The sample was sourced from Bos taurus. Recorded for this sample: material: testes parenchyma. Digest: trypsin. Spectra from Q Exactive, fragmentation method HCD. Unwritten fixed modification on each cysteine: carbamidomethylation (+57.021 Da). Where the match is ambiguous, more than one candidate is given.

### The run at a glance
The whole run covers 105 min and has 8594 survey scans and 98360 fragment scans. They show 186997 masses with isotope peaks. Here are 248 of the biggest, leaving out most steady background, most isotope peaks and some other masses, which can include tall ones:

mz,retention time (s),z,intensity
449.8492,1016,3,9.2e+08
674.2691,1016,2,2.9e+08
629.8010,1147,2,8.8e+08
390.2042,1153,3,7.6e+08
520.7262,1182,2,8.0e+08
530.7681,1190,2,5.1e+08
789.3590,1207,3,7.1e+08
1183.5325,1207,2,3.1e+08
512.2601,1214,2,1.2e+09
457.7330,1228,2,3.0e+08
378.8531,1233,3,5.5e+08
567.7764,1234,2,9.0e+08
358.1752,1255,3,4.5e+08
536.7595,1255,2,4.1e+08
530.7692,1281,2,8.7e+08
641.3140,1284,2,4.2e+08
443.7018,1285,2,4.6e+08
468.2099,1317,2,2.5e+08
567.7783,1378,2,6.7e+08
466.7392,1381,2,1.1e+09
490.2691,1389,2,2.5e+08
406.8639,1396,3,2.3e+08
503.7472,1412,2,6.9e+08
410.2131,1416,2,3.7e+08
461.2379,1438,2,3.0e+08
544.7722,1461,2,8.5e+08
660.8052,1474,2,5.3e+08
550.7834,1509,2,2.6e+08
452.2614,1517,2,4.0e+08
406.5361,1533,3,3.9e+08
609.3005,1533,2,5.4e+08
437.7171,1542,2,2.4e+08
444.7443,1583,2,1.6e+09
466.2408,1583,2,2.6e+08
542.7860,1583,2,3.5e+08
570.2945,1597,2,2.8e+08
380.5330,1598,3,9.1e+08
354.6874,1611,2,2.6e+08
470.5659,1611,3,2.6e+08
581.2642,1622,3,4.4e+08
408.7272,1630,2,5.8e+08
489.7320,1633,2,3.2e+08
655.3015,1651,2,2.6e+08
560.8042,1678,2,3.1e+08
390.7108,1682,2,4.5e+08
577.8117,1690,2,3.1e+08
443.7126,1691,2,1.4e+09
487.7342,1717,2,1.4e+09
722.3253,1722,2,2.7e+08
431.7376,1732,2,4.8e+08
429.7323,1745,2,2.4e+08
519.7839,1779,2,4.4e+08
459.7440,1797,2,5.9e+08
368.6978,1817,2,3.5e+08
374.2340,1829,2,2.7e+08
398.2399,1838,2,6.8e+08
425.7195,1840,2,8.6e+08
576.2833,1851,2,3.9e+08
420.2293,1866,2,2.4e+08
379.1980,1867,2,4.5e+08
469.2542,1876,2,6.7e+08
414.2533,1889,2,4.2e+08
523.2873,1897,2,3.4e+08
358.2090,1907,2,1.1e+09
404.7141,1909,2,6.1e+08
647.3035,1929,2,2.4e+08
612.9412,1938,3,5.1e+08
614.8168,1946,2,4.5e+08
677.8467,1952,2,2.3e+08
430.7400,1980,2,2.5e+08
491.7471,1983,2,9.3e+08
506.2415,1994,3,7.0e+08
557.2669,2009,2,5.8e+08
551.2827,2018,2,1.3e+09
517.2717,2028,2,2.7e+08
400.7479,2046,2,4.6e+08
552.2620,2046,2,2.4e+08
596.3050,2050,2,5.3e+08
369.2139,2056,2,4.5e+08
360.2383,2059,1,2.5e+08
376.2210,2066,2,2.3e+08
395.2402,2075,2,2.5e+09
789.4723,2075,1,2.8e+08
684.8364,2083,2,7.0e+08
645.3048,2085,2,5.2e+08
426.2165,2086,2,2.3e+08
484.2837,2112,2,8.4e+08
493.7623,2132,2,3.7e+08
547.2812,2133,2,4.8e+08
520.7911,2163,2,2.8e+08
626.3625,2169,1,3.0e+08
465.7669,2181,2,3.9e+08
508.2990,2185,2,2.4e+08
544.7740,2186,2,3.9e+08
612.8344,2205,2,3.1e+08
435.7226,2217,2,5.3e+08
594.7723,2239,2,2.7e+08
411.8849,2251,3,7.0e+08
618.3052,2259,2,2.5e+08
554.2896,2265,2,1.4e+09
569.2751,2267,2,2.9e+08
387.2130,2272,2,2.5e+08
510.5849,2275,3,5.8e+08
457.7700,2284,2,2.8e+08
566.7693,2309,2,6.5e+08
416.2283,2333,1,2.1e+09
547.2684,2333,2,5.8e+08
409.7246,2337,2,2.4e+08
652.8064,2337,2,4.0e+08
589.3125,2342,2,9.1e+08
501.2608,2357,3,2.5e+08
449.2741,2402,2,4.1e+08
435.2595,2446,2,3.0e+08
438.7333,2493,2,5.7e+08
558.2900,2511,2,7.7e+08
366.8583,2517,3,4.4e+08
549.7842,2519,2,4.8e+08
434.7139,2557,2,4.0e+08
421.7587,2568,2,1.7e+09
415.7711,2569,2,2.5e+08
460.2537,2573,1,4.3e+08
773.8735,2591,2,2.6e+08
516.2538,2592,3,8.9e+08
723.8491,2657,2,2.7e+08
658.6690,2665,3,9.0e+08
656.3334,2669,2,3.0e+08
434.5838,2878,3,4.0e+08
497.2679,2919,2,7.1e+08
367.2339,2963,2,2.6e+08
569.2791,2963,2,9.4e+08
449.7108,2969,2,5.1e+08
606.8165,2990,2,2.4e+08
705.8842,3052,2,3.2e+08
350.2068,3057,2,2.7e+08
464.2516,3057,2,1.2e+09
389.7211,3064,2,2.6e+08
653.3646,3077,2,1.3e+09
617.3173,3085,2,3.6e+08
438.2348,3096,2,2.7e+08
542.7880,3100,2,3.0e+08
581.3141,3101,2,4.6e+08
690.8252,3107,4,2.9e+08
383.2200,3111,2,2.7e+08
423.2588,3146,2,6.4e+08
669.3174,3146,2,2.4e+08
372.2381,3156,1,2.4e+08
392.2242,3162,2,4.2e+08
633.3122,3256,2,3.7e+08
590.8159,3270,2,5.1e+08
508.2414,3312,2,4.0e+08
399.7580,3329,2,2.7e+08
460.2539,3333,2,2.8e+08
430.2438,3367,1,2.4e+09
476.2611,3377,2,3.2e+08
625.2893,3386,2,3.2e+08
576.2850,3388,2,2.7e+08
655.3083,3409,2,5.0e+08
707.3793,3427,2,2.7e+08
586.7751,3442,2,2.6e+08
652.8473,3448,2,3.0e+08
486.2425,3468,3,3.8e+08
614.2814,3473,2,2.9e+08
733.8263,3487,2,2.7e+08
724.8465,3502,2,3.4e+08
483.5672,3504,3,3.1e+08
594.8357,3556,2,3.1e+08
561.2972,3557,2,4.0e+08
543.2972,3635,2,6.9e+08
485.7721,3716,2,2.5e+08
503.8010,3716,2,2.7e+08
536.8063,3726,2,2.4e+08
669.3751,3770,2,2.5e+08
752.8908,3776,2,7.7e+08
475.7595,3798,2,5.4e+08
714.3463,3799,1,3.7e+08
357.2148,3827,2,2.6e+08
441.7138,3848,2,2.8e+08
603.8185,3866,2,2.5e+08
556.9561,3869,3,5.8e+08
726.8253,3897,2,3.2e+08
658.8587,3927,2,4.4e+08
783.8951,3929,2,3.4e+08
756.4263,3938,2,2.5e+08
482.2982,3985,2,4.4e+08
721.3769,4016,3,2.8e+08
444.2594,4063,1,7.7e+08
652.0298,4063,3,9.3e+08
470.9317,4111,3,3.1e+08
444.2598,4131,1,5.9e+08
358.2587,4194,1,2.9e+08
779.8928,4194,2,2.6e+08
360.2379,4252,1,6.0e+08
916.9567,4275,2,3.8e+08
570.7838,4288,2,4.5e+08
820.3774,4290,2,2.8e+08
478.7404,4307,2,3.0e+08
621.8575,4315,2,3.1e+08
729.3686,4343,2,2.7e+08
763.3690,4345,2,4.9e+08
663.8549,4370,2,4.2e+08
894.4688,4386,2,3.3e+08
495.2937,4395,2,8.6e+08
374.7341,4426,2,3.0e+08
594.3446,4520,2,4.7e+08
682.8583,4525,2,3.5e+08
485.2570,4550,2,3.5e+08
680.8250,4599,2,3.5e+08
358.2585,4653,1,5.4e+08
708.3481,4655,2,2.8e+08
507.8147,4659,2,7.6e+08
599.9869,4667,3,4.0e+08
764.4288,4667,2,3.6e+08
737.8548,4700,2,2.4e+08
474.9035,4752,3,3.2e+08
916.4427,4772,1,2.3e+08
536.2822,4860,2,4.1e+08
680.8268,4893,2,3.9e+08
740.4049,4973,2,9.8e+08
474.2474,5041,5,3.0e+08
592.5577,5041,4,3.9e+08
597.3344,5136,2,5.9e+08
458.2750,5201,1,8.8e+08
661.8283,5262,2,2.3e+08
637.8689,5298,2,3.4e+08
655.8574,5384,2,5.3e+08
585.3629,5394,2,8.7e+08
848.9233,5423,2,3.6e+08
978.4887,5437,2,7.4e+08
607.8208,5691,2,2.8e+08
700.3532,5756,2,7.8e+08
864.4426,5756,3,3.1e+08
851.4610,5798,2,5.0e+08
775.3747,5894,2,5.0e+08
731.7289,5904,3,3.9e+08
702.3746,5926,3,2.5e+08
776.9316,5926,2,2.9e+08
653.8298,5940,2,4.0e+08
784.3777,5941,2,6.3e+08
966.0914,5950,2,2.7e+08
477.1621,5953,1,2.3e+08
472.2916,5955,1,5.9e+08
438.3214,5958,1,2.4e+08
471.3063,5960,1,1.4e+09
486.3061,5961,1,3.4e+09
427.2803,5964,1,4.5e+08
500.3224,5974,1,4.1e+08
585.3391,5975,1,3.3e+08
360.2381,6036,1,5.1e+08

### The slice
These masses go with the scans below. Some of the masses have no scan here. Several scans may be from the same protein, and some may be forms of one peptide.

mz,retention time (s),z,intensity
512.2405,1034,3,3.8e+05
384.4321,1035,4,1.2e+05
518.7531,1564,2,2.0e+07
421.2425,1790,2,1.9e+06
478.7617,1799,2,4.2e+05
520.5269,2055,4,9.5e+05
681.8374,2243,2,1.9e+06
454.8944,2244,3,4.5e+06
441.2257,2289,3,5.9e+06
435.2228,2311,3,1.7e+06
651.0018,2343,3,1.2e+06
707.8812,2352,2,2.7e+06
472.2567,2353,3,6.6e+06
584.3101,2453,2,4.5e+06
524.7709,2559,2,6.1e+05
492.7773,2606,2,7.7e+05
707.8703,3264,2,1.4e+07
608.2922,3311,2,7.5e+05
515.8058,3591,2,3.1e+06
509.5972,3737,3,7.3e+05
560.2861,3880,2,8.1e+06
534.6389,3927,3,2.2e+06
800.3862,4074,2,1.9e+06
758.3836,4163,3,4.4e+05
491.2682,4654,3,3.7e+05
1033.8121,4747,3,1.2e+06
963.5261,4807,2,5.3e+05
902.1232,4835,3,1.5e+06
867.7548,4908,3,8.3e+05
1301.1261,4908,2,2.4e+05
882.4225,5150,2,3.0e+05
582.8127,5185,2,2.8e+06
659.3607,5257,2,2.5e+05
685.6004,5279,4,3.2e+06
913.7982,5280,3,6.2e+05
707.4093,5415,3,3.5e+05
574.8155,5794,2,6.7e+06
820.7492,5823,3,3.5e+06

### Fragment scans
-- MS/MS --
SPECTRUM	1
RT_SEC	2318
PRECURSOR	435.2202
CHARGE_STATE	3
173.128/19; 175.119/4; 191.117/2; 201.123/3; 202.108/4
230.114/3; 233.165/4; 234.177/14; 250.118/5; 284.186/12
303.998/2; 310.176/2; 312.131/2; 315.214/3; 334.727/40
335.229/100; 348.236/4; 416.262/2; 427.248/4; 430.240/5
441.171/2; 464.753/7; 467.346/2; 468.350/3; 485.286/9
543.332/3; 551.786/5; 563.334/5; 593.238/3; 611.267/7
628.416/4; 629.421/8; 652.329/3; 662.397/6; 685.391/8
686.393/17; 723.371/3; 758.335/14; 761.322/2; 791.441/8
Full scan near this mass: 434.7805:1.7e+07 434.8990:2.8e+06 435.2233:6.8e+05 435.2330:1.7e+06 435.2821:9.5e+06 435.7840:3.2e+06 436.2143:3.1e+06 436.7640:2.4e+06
Candidates:
1. YHYEPALASPR (0.45)
2. anything else (0.55)
Protein: Hyaluronan and proteoglycan link protein 3 (HAPLN3, A5PK97), if the peptide is right
Explained peaks: 430.240 y4; 175.119 y1; 652.329 p^2; 543.332 y5; 593.238 b4; 761.322 b6

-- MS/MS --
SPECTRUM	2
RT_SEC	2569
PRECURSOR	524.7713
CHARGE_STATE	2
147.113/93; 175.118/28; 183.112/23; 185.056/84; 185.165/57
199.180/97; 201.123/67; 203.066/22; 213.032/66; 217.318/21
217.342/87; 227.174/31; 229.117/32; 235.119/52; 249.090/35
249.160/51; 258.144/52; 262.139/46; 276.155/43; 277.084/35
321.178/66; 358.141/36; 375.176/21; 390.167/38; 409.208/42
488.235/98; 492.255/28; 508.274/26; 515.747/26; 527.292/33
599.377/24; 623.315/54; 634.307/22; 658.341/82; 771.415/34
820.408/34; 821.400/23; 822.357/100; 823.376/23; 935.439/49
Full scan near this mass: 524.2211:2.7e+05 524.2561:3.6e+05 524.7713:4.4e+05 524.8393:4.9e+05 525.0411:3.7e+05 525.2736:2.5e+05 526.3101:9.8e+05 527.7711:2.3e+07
Candidates:
1. LLGMAGTEEK (0.99)
Protein: Vesicle transport through interaction with t-SNAREs homolog 1B (VTI1B, Q2KIU0)
Explained peaks: 822.357 y8; 488.235 y4-H2O; 199.180 a2; 147.113 y1; 258.144 y2-H2O; 935.439 y9; 276.155 y2; 227.174 b2; 634.307 y6

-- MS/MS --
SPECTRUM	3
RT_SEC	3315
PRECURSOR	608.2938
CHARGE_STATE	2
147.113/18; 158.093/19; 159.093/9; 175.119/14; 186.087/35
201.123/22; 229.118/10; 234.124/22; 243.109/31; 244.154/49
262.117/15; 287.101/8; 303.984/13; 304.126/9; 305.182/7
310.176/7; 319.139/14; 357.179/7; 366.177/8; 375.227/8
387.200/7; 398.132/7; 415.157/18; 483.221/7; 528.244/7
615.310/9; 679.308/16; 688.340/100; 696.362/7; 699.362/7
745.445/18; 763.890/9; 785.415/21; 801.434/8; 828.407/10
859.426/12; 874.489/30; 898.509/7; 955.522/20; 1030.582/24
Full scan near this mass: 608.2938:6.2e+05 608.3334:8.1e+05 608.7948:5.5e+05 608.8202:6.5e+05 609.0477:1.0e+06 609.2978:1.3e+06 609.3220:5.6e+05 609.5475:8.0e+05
Candidates:
1. DGNQIPGFPDR (0.99)
Protein: Rab-like protein 3 (RABL3, Q32LJ6)
Explained peaks: 688.340 y6; 158.093 y1-NH3; 415.157 b4; 175.119 y1; 287.101 b3; 801.434 y7; 387.200 y3; 398.132 b4-NH3; 528.244 b5
Further peaks fit a co-eluting peptide: NAGVEGSLIVEK (2+, m/z 608.33): 147.113 y1; 186.087 b2; 243.109 b3; 375.227 y3; 745.445 y7; 874.489 y8; 1030.582 y10

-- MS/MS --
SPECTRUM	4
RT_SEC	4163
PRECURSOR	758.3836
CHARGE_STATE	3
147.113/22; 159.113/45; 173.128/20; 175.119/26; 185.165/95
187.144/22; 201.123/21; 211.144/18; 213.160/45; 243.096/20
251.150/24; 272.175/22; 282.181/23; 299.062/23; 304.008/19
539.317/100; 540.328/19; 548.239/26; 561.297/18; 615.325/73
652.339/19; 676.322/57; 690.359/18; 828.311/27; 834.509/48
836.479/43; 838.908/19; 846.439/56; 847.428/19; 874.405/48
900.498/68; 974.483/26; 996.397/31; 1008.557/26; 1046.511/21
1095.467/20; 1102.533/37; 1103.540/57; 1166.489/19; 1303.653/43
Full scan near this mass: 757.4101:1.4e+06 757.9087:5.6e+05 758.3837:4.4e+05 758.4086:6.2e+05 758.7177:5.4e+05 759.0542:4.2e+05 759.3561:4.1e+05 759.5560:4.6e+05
Candidates:
1. MPDEPEEPAVAVSSPVVPPPTK (0.90)
Protein: Bromodomain-containing protein 2 (BRD4, E1BNS3)
Explained peaks: 539.317 y5; 834.509 y8; 996.397 b9; 828.311 b7; 147.113 y1; 1095.467 b10; 1166.489 b11

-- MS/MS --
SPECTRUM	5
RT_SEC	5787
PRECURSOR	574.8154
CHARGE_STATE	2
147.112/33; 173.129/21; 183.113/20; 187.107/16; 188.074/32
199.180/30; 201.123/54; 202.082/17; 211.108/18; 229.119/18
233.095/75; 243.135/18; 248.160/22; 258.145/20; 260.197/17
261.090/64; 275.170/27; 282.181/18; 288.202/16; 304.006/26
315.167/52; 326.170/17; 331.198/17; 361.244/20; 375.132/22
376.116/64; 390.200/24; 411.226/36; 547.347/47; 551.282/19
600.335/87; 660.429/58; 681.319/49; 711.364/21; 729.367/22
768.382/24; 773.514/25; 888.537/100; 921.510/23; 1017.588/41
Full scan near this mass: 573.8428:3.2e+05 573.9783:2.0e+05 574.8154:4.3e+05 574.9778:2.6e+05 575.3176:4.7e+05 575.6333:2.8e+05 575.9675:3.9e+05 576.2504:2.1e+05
Candidates:
1. MEDILSVLTK (0.99)
Protein: ATP-dependent RNA helicase (DDX31, A0AAA9RRF7)
Explained peaks: 888.537 y8; 233.095 a2; 376.116 b3; 261.090 b2; 660.429 y6; 201.123 int. LS; 547.347 y5; 1017.588 y9; 147.112 y1; 773.514 y7; 248.160 y2; 173.129 int. LS-CO; 361.244 y3; 183.113 int. LS-H2O; 229.119 int. DI; 187.107 int. SV

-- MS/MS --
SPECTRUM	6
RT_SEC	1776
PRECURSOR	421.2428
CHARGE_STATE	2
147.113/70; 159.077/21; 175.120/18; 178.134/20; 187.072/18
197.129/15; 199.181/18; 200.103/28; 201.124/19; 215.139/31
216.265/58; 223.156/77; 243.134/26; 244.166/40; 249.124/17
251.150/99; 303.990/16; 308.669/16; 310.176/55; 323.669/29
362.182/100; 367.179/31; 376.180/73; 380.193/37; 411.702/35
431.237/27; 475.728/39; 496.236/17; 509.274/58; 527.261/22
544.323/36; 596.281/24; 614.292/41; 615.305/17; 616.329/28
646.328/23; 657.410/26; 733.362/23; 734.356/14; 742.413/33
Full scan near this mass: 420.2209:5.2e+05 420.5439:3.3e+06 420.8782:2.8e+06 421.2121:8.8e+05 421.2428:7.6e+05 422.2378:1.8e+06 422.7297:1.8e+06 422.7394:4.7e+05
Candidates:
1. VGNVEVPK (0.90)
Protein: Translation factor GUF1, mitochondrial (GUF1, A6QLJ3)
Explained peaks: 147.113 y1; 244.166 y2; 742.413 y7
Further peaks fit a co-eluting peptide: HLEFSHAQYK (3+, m/z 420.54): 251.150 b2; 310.176 y2; 380.193 b3; 509.274 y4; 527.261 b4; 614.292 b5; 646.328 y5; 733.362 y6

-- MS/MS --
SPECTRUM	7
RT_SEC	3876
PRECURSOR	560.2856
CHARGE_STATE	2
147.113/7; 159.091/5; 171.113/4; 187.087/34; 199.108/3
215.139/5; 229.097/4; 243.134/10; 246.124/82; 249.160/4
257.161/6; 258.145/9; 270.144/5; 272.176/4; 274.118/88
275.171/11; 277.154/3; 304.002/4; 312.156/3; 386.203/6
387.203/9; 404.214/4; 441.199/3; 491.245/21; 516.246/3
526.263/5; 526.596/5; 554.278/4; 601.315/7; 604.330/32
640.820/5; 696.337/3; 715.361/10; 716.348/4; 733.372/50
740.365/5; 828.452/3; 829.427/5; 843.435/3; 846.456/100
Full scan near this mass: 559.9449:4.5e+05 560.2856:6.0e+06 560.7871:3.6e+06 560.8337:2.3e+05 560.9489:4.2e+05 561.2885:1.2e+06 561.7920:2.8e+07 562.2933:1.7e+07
Candidates:
1. SWLELSEQK (0.99)
Protein: Cystatin-9 (CST9, Q29RH0)
Explained peaks: 846.456 y7; 274.118 b2; 246.124 y4^2; 733.372 y6; 604.330 y5; 491.245 y4; 275.171 y2; 243.134 int. LE; 715.361 y6-H2O; 258.145 y2-NH3; 387.203 b3; 147.113 y1; 386.203 y3-H2O; 257.161 y2-H2O; 159.091 imm(W); 829.427 y7-NH3; 215.139 int. LE-CO; 404.214 y3; 828.452 y7-H2O; 516.246 b4

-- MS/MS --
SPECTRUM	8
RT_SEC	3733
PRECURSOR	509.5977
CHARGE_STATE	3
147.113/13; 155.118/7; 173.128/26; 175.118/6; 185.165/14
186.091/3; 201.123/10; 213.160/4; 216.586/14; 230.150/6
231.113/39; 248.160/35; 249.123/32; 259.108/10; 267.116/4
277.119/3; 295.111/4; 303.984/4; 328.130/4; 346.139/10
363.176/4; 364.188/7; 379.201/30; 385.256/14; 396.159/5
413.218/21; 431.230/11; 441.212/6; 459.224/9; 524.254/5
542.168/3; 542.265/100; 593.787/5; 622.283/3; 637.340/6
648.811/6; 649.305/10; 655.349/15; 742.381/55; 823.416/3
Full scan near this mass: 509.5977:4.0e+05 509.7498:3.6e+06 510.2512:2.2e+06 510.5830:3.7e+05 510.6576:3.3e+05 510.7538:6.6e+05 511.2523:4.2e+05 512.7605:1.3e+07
Candidates:
1. LVQAEYWHDPIR (0.90)
Protein: Palmitoyl-protein thioesterase 1 (PPT1, P45478)
Explained peaks: 385.256 y3; 185.165 a2; 649.305 y10-NH3^2; 175.118 y1; 648.811 y10-H2O^2; 637.340 y5; 593.787 y9^2; 213.160 b2; 823.416 y6
Further peaks fit a co-eluting peptide: EFSIYMTK (2+, m/z 509.75): 147.113 y1; 248.160 y2; 277.119 b2; 379.201 y3; 542.265 y4; 655.349 y5; 742.381 y6

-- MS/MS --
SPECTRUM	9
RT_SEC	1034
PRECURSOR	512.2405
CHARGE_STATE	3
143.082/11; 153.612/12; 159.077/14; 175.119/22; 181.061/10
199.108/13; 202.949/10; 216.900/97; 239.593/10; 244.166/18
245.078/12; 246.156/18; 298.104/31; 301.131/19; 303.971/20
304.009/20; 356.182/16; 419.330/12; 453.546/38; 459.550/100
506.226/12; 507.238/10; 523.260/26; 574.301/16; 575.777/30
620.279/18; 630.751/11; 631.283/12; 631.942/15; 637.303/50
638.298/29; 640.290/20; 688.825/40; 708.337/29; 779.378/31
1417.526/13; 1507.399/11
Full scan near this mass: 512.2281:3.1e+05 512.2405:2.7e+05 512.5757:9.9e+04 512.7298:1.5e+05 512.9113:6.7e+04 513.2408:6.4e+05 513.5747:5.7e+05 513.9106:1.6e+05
Candidates:
1. SAPETNSHHGLCPK (0.90)
Protein: Phosphoprotein membrane anchor with glycosphingolipid microdomains 1 (PAG1, F1MQC1)
Explained peaks: 459.550 y12^3; 688.825 y12^2; 575.777 y10^2; 640.290 y11^2; 244.166 y2; 356.182 y6^2; 574.301 y5; 159.077 b2; 631.283 y11-H2O^2

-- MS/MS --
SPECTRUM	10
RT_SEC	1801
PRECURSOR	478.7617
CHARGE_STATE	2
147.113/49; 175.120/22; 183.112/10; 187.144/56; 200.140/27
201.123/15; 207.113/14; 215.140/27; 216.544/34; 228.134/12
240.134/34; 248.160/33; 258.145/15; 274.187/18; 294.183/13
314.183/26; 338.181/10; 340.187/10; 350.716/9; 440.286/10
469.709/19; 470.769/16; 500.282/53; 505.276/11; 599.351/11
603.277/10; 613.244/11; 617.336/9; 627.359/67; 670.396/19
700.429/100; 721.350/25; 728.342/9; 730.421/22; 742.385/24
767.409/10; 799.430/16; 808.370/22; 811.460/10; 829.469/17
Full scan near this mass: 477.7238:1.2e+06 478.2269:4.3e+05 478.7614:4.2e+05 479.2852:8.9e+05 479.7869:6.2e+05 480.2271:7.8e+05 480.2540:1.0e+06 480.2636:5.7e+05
Candidates:
1. TLDPQGAVR (0.98)
Protein: Fc gamma binding protein (FCGBP, A0AAA9SGY6)
Explained peaks: 627.359 y6; 187.144 a2; 215.140 b2; 314.183 y6^2; 742.385 y7; 175.120 y1; 274.187 y2; 228.134 int. GAV

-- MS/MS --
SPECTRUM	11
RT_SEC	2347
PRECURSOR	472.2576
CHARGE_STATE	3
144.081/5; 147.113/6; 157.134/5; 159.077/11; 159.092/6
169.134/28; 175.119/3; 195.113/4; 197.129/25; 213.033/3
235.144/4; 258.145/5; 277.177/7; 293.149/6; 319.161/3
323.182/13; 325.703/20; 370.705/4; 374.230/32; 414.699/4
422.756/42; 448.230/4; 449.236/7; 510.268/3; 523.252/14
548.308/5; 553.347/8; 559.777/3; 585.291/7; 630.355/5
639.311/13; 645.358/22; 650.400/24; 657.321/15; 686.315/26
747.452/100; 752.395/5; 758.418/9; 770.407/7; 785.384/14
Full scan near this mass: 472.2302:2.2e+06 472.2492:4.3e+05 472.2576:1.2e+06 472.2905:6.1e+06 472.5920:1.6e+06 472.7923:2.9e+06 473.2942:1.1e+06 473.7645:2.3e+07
Candidates:
1. EIREELPVNTSK (0.90)
Protein: Metadherin (MTDH, Q24JZ4)
Explained peaks: 645.358 y6; 657.321 b5; 639.311 b5-H2O; 323.182 y6^2; 770.407 b6; 449.236 y4; 147.113 y1; 752.395 b6-H2O; 548.308 y5; 510.268 b4-H2O
Further peaks fit a co-eluting peptide: SAVYGFGDK (2+, m/z 472.23): 159.077 b2; 258.145 b3; 319.161 y3; 523.252 y5; 686.315 y6; 785.384 y7

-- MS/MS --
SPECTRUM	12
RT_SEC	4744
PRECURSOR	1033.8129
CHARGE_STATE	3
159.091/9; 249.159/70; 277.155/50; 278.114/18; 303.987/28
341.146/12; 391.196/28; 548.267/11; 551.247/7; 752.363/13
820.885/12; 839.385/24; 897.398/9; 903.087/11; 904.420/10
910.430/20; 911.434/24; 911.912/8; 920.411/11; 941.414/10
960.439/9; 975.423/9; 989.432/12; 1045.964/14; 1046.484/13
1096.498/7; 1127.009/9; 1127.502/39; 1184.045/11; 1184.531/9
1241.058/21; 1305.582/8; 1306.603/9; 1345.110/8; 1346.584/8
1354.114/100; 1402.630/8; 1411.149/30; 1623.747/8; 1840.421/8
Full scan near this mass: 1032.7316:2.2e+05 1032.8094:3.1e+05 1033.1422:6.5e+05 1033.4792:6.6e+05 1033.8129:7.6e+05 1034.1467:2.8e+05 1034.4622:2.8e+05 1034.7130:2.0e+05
Candidates: unidentified

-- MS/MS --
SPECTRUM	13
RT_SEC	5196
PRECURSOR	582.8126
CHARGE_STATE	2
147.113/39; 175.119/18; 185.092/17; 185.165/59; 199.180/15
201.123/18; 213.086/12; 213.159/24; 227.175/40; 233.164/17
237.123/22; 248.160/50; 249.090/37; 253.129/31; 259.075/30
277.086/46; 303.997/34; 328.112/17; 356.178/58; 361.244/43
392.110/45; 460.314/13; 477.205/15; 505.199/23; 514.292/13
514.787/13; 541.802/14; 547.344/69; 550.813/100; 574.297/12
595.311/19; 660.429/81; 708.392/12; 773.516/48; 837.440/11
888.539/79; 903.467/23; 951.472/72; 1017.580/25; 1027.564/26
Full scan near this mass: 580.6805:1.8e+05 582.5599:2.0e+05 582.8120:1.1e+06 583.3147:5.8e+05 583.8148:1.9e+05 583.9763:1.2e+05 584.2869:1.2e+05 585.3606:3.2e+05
Compared with scan 5, this peptide measures about 15.99 Da heavier. Recurring here: scan 5's y1, y2, y3, y5, y6, y7, y8 and y9. Shifted by that mass: that scan's b2 to 277.086, b3 to 392.110.
Candidates:
1. M[Oxidation]EDILSVLTK (0.99)
Protein: ATP-dependent RNA helicase (DDX31, A0AAA9RRF7)
Explained peaks: 550.813 p-CH4SO^2; 660.429 y6; 888.539 y8; 547.344 y5; 185.165 int. VL-CO; 248.160 y2; 773.516 y7; 277.086 b2; 392.110 b3; 361.244 y3; 227.175 int. IL; 147.113 y1; 249.090 a2; 259.075 b2-H2O; 1017.580 y9; 213.159 int. VL; 505.199 b4; 201.123 int. LS; 328.112 b3-CH4SO; 199.180 int. IL-CO; 460.314 y4; 574.297 p-NH3^2; 213.086 b2-CH4SO

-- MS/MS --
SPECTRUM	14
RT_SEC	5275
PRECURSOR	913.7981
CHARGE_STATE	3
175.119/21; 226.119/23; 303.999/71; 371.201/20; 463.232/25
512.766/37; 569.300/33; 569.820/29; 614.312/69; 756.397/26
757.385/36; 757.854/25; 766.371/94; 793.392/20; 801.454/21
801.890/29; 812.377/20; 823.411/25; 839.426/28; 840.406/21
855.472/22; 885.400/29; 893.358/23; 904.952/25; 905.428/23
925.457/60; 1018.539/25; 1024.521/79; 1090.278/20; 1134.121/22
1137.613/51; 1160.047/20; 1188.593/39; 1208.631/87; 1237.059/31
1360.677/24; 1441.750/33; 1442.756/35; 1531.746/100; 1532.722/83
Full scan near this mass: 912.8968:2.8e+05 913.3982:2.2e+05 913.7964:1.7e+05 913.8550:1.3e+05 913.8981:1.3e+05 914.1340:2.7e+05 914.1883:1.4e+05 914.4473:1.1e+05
Candidates:
1. IGCHGSSLLVLAPSEAEYVNSLASHK (0.90)
Protein: ATP-dependent RNA helicase (DDX31, A0AAA9RRF7)
Explained peaks: 1531.746 y14; 766.371 y14^2; 1208.631 b12; 1024.521 b10; 925.457 b9; 1137.613 b11; 512.766 b10^2; 569.300 b11^2; 801.890 y15^2; 756.397 y7; 757.854 y14-NH3^2; 463.232 b9^2; 1018.539 y9; 855.472 y8; 371.201 y3; 812.377 b8; 793.392 y15-NH3^2

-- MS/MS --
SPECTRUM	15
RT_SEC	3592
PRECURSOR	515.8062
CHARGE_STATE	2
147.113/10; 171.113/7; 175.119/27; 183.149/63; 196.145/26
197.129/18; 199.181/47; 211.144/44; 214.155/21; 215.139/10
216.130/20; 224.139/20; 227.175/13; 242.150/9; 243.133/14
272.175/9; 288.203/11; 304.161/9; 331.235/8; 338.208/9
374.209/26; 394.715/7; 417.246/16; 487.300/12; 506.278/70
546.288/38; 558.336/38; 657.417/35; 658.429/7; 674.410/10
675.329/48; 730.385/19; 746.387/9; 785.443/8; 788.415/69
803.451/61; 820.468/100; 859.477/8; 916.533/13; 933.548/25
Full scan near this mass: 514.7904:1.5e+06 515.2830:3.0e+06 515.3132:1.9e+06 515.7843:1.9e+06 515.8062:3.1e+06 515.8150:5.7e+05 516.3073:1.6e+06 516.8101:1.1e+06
Candidates:
1. YLPGPTRVK (0.50)
2. anything else (0.50)
Protein: Ig-like domain-containing protein (A0AAA9RUT2), if the peptide is right
Explained peaks: 657.417 y6; 374.209 b3; 147.113 y1; 785.443 b7
Further peaks fit a co-eluting peptide: IIEETLALK (2+, m/z 515.31): 227.175 b2; 331.235 y3; 674.410 y6; 803.451 y7; 916.533 y8

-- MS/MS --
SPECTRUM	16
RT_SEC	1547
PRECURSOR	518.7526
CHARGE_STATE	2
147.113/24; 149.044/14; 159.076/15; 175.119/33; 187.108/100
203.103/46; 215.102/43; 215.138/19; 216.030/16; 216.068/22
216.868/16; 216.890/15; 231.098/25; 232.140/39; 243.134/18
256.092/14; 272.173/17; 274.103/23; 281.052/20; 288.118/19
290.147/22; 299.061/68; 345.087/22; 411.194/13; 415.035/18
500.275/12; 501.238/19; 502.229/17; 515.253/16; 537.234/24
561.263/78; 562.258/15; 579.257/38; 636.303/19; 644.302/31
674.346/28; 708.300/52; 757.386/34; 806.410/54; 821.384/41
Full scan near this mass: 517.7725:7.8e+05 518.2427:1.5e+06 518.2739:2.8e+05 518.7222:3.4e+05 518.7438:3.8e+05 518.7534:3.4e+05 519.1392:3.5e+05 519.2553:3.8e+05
Candidates:
1. TEGLVTCEK (0.99)
Protein: E74 like ETS transcription factor 2 (ELF2, A0A3Q1M931)
Explained peaks: 806.410 y7; 203.103 a2; 231.098 b2; 147.113 y1; 537.234 y4; 636.303 y5; 288.118 b3; 500.275 b5

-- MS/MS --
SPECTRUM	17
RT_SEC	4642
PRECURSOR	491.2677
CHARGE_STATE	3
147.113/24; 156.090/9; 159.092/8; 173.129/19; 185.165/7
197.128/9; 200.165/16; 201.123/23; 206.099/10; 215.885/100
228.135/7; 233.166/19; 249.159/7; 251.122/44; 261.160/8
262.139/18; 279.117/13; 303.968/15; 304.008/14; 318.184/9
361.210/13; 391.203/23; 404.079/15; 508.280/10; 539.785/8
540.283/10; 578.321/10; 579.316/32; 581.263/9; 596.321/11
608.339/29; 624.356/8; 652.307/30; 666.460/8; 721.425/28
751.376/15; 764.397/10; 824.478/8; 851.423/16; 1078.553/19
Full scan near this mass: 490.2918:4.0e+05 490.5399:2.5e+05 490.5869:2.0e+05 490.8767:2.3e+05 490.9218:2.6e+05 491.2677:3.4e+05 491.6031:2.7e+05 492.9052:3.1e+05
Candidates:
1. DLTHNAVISINFK (0.99)
Protein: 5'-3' exoribonuclease (XRN2, F1MKX7)
Explained peaks: 652.307 b6; 608.339 y5; 721.425 y6; 147.113 y1; 201.123 a2; 391.203 y3-NH3; 751.376 b7; 361.210 y6^2; 581.263 b5; 261.160 y4^2

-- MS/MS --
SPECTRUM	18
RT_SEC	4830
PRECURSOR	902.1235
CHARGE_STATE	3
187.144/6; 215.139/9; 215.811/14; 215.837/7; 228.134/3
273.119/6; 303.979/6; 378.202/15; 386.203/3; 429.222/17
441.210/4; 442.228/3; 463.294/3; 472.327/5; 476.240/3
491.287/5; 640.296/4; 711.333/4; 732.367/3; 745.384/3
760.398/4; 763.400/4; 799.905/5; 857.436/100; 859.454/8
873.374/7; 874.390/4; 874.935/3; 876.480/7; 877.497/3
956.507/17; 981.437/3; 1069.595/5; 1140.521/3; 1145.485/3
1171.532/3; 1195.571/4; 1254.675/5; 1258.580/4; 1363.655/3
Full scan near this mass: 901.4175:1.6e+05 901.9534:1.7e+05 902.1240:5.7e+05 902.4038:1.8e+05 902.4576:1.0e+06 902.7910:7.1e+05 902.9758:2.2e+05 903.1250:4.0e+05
Candidates:
1. TIYISGQLGM[Oxidation]DPASGQLVPGGVAEEAK (0.99)
Protein: 2-iminobutanoate/2-iminopropanoate deaminase (RIDA, Q3T114)
Explained peaks: 857.436 y9; 429.222 y9^2; 956.507 y10; 378.202 b3; 215.139 b2; 859.454 b8-NH3; 876.480 b8; 273.119 int. SGQ; 187.144 a2; 491.287 b4; 1069.595 y11; 1254.675 y13; 763.400 b7; 760.398 y8; 1195.571 b11; 441.210 int. PASGQ; 228.134 int. GVA; 1363.655 b13; 476.240 y4; 386.203 int. ISGQ; 745.384 b7-H2O; 463.294 a4

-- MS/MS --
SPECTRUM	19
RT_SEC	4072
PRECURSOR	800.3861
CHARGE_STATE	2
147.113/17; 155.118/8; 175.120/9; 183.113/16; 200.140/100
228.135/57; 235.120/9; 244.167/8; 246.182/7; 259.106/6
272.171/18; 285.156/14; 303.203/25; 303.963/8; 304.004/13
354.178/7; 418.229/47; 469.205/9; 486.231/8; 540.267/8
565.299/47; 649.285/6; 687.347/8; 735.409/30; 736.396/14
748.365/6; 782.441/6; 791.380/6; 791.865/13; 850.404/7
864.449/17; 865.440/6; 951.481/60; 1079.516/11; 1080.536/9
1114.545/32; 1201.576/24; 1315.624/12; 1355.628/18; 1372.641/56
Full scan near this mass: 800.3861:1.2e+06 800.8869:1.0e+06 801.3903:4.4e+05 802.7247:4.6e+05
Candidates:
1. NLGNSYSEGIFN[Deamidated]GVK (0.99)
Protein: Hyaluronan and proteoglycan link protein 3 (HAPLN3, A5PK97)
Explained peaks: 200.140 a2; 951.481 y9; 228.135 b2; 1372.641 y13; 565.299 y5; 418.229 y4; 1114.545 y10; 735.409 y7; 303.203 y3; 1201.576 y11; 147.113 y1; 864.449 y8; 285.156 b3; 1315.624 y12; 469.205 b5-NH3; 486.231 b5; 246.182 y2; 791.380 p-H2O^2; 259.106 int. GNS

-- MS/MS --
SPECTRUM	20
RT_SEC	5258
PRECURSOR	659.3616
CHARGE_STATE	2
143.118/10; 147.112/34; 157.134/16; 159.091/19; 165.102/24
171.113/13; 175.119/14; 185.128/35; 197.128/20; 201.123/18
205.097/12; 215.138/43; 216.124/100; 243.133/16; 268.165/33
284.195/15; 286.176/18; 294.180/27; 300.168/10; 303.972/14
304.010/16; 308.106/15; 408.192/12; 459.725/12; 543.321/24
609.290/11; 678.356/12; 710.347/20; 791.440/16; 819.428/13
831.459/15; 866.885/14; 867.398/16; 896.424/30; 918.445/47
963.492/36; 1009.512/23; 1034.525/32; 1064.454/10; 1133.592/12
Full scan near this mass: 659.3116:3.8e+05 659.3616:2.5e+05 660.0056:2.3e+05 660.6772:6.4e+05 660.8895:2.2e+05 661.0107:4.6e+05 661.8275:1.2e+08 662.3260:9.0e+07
Candidates:
1. IAVAGDLFQLDR (0.99)
Protein: Growth arrest-specific protein 6 (GAS6, A0A3Q1MAA6)
Explained peaks: 963.492 y8; 185.128 b2; 1034.525 y9; 791.440 y6; 157.134 a2; 284.195 b3; 175.119 y1; 1133.592 y10; 678.356 y5

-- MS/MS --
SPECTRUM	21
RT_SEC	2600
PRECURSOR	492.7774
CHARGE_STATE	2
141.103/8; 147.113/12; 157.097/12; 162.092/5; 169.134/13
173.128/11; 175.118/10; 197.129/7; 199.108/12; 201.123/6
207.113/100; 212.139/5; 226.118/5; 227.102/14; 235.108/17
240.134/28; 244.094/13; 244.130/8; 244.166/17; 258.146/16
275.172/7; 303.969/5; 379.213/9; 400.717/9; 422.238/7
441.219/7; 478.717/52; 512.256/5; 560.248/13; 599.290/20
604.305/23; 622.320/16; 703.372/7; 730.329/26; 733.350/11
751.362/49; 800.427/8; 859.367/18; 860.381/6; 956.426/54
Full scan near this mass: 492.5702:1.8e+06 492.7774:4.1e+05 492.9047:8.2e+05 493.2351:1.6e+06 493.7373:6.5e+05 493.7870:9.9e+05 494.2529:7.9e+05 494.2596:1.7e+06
Candidates:
1. ALPVSVADGR (0.90)
Protein: Fc gamma binding protein (FCGBP, A0AAA9SGY6)
Explained peaks: 604.305 y6; 175.118 y1; 400.717 y8^2; 800.427 y8; 703.372 y7

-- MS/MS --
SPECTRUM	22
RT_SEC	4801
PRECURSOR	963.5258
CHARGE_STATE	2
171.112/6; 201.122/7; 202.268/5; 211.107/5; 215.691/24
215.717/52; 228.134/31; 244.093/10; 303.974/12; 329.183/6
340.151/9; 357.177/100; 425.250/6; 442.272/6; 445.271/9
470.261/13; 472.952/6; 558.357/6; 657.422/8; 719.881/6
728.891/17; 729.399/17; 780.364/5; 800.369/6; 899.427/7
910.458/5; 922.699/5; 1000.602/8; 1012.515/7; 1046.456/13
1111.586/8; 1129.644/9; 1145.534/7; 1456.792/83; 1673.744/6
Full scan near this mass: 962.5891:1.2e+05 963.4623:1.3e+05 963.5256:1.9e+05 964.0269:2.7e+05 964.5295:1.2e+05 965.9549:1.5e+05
Candidates:
1. INELPTEETEIVIVQAK (0.99)
Protein: Bromodomain-containing protein 2 (BRD4, E1BNS3)
Explained peaks: 357.177 b3; 1456.792 y13; 228.134 b2; 729.399 y13^2 iso1; 728.891 y13^2; 470.261 b4; 244.093 int. NE; 445.271 y4; 340.151 b3-NH3; 1129.644 y10; 1000.602 y9; 657.422 y6; 201.122 y2-NH3; 719.881 y13-H2O^2; 558.357 y5; 329.183 a3; 211.107 b2-NH3; 780.364 b7-NH3

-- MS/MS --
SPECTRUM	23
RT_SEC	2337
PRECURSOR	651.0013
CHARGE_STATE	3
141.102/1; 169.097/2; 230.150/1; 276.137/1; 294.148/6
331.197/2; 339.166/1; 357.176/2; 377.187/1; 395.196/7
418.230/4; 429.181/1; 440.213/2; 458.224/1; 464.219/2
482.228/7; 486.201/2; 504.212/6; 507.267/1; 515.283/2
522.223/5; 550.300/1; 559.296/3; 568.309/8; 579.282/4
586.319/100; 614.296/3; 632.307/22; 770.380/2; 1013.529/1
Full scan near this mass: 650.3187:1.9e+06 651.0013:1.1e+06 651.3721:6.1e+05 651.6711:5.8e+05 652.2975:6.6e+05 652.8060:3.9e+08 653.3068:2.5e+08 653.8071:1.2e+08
Candidates:
1. REEAAAAAPAPAADDQGVLK (0.60)
2. anything else (0.40)
Protein: Metadherin (MTDH, Q24JZ4), if the peptide is right
Explained peaks: 770.380 b8; 377.187 b8-NH3^2; 507.267 y10^2; 1013.529 y10

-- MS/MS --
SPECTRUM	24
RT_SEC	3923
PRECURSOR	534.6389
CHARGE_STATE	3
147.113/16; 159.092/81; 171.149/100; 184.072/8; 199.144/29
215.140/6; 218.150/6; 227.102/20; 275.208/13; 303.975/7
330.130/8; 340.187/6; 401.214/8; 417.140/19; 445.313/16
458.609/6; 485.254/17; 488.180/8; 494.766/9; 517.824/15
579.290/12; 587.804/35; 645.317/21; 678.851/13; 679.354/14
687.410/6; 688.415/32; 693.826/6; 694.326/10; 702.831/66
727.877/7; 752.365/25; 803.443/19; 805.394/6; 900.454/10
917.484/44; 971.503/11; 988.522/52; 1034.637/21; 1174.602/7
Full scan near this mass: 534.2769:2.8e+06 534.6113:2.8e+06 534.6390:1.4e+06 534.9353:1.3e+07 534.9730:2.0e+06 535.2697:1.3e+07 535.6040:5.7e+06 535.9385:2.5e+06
Candidates:
1. NNPEIPELPRPVVK (0.60)
2. anything else (0.40)
Protein: ATP-dependent RNA helicase (DDX31, A0AAA9RRF7), if the peptide is right
Explained peaks: 1034.637 y9; 147.113 y1; 517.824 y9^2; 458.609 y12^3; 687.410 y12^2
Further peaks fit a co-eluting peptide: VVDDWANDGWGLKK (3+, m/z 534.94): 199.144 b2; 275.208 y2; 445.313 y4; 688.415 y6; 803.443 y7; 917.484 y8; 988.522 y9; 1174.602 y10

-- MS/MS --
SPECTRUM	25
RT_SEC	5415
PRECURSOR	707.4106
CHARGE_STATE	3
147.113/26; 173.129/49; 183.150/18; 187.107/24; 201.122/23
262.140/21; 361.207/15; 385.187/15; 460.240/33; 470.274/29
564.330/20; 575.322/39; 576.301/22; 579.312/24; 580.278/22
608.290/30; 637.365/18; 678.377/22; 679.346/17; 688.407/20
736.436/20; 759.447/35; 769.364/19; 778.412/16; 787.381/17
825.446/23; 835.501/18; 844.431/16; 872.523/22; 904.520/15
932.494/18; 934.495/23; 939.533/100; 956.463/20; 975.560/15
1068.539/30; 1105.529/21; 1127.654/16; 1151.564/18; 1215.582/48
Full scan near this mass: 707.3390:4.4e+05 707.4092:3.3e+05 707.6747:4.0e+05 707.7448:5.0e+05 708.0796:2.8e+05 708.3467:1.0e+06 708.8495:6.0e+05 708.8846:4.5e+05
Candidates:
1. TVTHVVVVSAPSALALPVTMK (0.99)
Protein: E74 like ETS transcription factor 2 (ELF2, A0A3Q1M931)
Explained peaks: 173.129 a2; 575.322 y5; 759.447 y7; 147.113 y1; 201.122 b2; 872.523 y8; 688.407 y6; 736.436 b7; 564.330 y11^2; 637.365 b6; 835.501 b8; 1127.654 y11; 904.520 b9-H2O; 975.560 b10-H2O
Further peaks fit a co-eluting peptide: TVM[Oxidation]ENFVAFVDK (2+, m/z 708.35): 262.140 y2; 361.207 y3; 579.312 y5; 825.446 y7; 1068.539 y9

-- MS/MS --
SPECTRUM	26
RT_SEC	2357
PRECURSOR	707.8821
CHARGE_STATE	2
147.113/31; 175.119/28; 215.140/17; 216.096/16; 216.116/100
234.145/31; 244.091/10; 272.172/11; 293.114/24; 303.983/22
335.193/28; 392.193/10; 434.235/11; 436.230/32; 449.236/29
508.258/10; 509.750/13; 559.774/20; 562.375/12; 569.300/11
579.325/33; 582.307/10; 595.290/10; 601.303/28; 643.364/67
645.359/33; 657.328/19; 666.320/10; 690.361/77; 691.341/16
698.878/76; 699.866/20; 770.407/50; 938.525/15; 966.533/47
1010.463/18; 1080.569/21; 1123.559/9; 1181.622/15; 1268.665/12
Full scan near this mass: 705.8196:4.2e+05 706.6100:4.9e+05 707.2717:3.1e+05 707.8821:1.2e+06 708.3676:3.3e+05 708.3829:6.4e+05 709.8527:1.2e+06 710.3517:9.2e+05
Same neutral mass as scan 11, at another charge and at about the same time. Recurring here: that scan's b5, b6, y1, y4 and y6.
Candidates:
1. EIREELPVNTSK (0.99)
Protein: Metadherin (MTDH, Q24JZ4)
Explained peaks: 698.878 p-H2O^2; 643.364 y11^2; 770.407 b6; 966.533 b8; 645.359 y6; 234.145 y2; 147.113 y1; 449.236 y4; 335.193 y3; 1080.569 b9; 657.328 b5; 215.140 a2; 1181.622 b10; 1268.665 b11; 434.235 b7^2; 582.307 b10-H2O^2

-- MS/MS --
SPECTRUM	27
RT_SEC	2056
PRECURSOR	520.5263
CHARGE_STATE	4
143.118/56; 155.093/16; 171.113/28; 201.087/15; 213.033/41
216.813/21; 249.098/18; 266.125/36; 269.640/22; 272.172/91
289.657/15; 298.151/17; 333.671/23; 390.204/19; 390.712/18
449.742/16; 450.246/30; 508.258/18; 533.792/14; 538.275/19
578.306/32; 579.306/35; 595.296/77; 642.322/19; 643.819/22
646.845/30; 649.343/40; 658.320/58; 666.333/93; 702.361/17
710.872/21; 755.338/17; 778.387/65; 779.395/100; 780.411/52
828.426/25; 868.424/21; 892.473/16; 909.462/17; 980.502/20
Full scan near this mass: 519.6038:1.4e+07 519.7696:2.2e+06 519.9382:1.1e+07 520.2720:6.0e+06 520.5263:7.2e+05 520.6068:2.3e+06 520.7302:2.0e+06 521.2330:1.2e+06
Candidates:
1. KREEAAAAAPAPAADDQGVLK (0.60)
2. anything else (0.40)
Protein: Metadherin (MTDH, Q24JZ4), if the peptide is right
Explained peaks: 828.426 y8-NH3; 710.872 b15^2; 702.361 b15-NH3^2; 449.742 b9^2; 533.792 b11^2
Further peaks fit a co-eluting peptide: HQALQAEIAGHEPR (3+, m/z 519.60): 266.125 b2; 272.172 y2; 450.246 b4; 538.275 y4; 578.306 b5; 595.296 y5; 649.343 b6; 666.333 y6; 778.387 b7

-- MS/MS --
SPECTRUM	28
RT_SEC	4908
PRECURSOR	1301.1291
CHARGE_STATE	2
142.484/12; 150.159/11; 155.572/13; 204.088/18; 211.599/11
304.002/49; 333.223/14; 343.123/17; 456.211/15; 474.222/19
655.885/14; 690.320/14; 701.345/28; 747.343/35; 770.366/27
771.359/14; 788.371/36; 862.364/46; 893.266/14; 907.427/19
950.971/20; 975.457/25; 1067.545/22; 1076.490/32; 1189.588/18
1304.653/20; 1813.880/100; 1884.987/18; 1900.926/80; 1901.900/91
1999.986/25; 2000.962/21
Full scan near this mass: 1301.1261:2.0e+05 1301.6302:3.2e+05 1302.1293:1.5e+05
Candidates:
1. GDSTLQVSPGLNENLTIN[Deamidated]GGGWNEK (0.90)
Protein: Metadherin (MTDH, Q24JZ4)
Explained peaks: 1813.880 y17; 1900.926 y18; 862.364 y8; 788.371 b8; 747.343 y7; 1076.490 y10; 701.345 b7; 770.366 b8-H2O; 975.457 y9; 1999.986 y19; 950.971 y18^2; 907.427 y17^2; 474.222 b5; 1189.588 y11; 343.123 b4-H2O; 456.211 b5-H2O; 690.320 y6; 771.359 b8-NH3

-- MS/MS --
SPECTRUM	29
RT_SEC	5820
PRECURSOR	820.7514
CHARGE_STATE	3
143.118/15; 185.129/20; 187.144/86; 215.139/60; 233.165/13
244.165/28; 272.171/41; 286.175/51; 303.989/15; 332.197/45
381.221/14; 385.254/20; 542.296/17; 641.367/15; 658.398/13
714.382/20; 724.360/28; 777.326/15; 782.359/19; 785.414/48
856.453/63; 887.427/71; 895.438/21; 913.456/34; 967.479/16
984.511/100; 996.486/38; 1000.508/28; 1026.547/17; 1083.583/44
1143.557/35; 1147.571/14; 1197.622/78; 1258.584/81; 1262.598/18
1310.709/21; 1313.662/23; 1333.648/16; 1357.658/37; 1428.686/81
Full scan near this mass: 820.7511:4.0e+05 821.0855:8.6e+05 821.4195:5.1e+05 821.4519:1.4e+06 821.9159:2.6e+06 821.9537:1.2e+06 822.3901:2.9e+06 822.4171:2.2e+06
Candidates:
1. KIEIGDGAELTADFLYDEVHPK (0.90)
Protein: TWF2 protein (TWF2, A2VDX0)
Explained peaks: 887.427 y7; 286.175 int. LTA; 913.456 b9; 1000.508 y8; 724.360 y6; 244.165 y2; 1313.662 b13; 895.438 b9-H2O; 1262.598 y10; 1026.547 b10; 1333.648 y11; 1147.571 y9; 381.221 y3
Further peaks fit a co-eluting peptide: LAFLNVQAAEEALPR (2+, m/z 821.45): 185.129 b2; 272.171 y2; 332.197 b3; 385.254 y3; 714.382 y6; 785.414 y7; 856.453 y8; 984.511 y9; 1083.583 y10; 1197.622 y11; 1310.709 y12

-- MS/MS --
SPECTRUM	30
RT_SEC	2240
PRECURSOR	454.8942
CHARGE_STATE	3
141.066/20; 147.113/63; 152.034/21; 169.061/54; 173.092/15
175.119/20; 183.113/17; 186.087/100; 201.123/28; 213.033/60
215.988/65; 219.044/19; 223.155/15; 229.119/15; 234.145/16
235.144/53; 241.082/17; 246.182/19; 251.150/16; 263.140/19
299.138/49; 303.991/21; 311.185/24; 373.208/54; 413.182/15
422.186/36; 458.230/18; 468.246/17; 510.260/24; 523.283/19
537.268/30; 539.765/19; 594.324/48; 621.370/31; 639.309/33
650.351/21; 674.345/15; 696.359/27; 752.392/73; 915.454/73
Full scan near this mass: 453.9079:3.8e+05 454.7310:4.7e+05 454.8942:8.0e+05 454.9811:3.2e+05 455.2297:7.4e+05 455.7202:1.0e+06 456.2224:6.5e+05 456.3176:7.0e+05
Candidates:
1. GQVYYLEHPEK (0.99)
Protein: Hyaluronan and proteoglycan link protein 3 (HAPLN3, A5PK97)
Explained peaks: 186.087 b2; 915.454 y7; 752.392 y6; 147.113 y1; 373.208 y3; 169.061 b2-NH3; 639.309 y5; 539.765 y8^2; 458.230 y7^2

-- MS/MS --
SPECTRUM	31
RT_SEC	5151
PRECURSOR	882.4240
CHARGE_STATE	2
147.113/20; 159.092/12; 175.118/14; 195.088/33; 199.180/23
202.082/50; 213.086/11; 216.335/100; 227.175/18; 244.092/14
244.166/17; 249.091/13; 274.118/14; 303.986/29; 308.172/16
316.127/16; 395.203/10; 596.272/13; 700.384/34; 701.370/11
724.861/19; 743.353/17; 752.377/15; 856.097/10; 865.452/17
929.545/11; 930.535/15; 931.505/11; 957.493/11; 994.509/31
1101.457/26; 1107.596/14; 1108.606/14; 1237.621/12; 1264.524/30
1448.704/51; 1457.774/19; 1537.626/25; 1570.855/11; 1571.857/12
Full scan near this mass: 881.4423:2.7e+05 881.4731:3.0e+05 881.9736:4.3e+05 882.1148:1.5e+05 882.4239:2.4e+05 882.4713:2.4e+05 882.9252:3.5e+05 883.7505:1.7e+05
Candidates:
1. NSNPDEIEIDFETLK (0.99)
Protein: Bromodomain-containing protein 2 (BRD4, E1BNS3)
Explained peaks: 1448.704 y12; 202.082 b2; 994.509 y8; 147.113 y1; 724.861 y12^2; 865.452 y7; 316.127 b3; 752.377 y6; 1108.606 y9 iso1; 1107.596 y9
Further peaks fit a co-eluting peptide: GHISSVLNAWPEDVIK (2+, m/z 882.97): 195.088 b2; 308.172 b3; 395.203 b4; 700.384 y6; 1570.855 y14

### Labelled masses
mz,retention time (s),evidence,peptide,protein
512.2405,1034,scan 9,SAPETNSHHGLCPK,PAG1
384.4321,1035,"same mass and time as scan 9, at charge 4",SAPETNSHHGLCPK,PAG1
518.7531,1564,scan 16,TEGLVTCEK,ELF2
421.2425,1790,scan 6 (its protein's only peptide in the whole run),VGNVEVPK,GUF1 (rests on one peptide)
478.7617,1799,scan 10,TLDPQGAVR,FCGBP
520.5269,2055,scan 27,KREEAAAAAPAPAADDQGVLK (uncertain),"MTDH, if the peptide is right"
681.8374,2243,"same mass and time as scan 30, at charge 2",GQVYYLEHPEK,HAPLN3
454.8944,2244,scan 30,GQVYYLEHPEK,HAPLN3
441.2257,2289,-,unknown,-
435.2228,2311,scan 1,YHYEPALASPR (only a guess),"HAPLN3, if the peptide is right"
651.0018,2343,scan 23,REEAAAAAPAPAADDQGVLK (uncertain),"MTDH, if the peptide is right"
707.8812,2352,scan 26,EIREELPVNTSK,MTDH
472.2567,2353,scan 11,EIREELPVNTSK,MTDH
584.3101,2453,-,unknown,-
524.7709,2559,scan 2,LLGMAGTEEK,VTI1B
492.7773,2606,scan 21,ALPVSVADGR,FCGBP
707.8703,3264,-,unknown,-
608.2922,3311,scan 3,DGNQIPGFPDR,RABL3
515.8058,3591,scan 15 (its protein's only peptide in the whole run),YLPGPTRVK (only a guess),"Ig-like domain-containing protein (A0AAA9RUT2), if the peptide is right (rests on one peptide)"
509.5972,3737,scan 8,LVQAEYWHDPIR,PPT1
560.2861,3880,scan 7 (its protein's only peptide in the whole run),SWLELSEQK,CST9 (rests on one peptide)
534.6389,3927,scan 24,NNPEIPELPRPVVK (uncertain),"DDX31, if the peptide is right"
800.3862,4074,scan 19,NLGNSYSEGIFN[Deamidated]GVK,HAPLN3
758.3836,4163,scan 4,MPDEPEEPAVAVSSPVVPPPTK,BRD4
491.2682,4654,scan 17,DLTHNAVISINFK,XRN2
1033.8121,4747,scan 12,unknown,-
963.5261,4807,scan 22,INELPTEETEIVIVQAK,BRD4
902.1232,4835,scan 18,TIYISGQLGM[Oxidation]DPASGQLVPGGVAEEAK,RIDA
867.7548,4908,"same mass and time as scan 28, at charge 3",GDSTLQVSPGLNENLTIN[Deamidated]GGGWNEK,MTDH
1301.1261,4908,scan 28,GDSTLQVSPGLNENLTIN[Deamidated]GGGWNEK,MTDH
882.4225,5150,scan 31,NSNPDEIEIDFETLK,BRD4
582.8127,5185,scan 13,M[Oxidation]EDILSVLTK,DDX31
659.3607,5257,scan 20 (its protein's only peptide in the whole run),IAVAGDLFQLDR,GAS6 (rests on one peptide)
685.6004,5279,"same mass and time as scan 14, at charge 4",IGCHGSSLLVLAPSEAEYVNSLASHK,DDX31
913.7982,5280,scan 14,IGCHGSSLLVLAPSEAEYVNSLASHK,DDX31
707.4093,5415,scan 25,TVTHVVVVSAPSALALPVTMK,ELF2
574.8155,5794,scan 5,MEDILSVLTK,DDX31
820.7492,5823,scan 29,KIEIGDGAELTADFLYDEVHPK,TWF2

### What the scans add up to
- Scans 4, 22 and 31: 3 peptides of Bromodomain-containing protein 2 (BRD4, E1BNS3). These scans cover residues 161-177, 457-478 and 646-660 of its 1367 residues.
- Scans 5, 13 and 14: 2 peptides of ATP-dependent RNA helicase (DDX31, A0AAA9RRF7). These scans cover residues 524-549 and 557-566 of its 736 residues. Scan 24 may belong here too.
- Scans 10 and 21: 2 peptides of Fc gamma binding protein (FCGBP, A0AAA9SGY6). These scans cover residues 1080-1088 and 1761-1770 of its 3001 residues.
- Scans 11, 26 and 28: 2 peptides of Metadherin (MTDH, Q24JZ4). These scans cover residues 266-290 and 469-480 of its 583 residues. Scans 23 and 27 may belong here too.
- Scans 16 and 25: 2 peptides of E74 like ETS transcription factor 2 (ELF2, A0A3Q1M931). These scans cover residues 505-534 of its 534 residues.
- Scans 19 and 30: 2 peptides of Hyaluronan and proteoglycan link protein 3 (HAPLN3, A5PK97). These scans cover residues 34-48 and 266-276 of its 360 residues. Scan 1 may belong here too.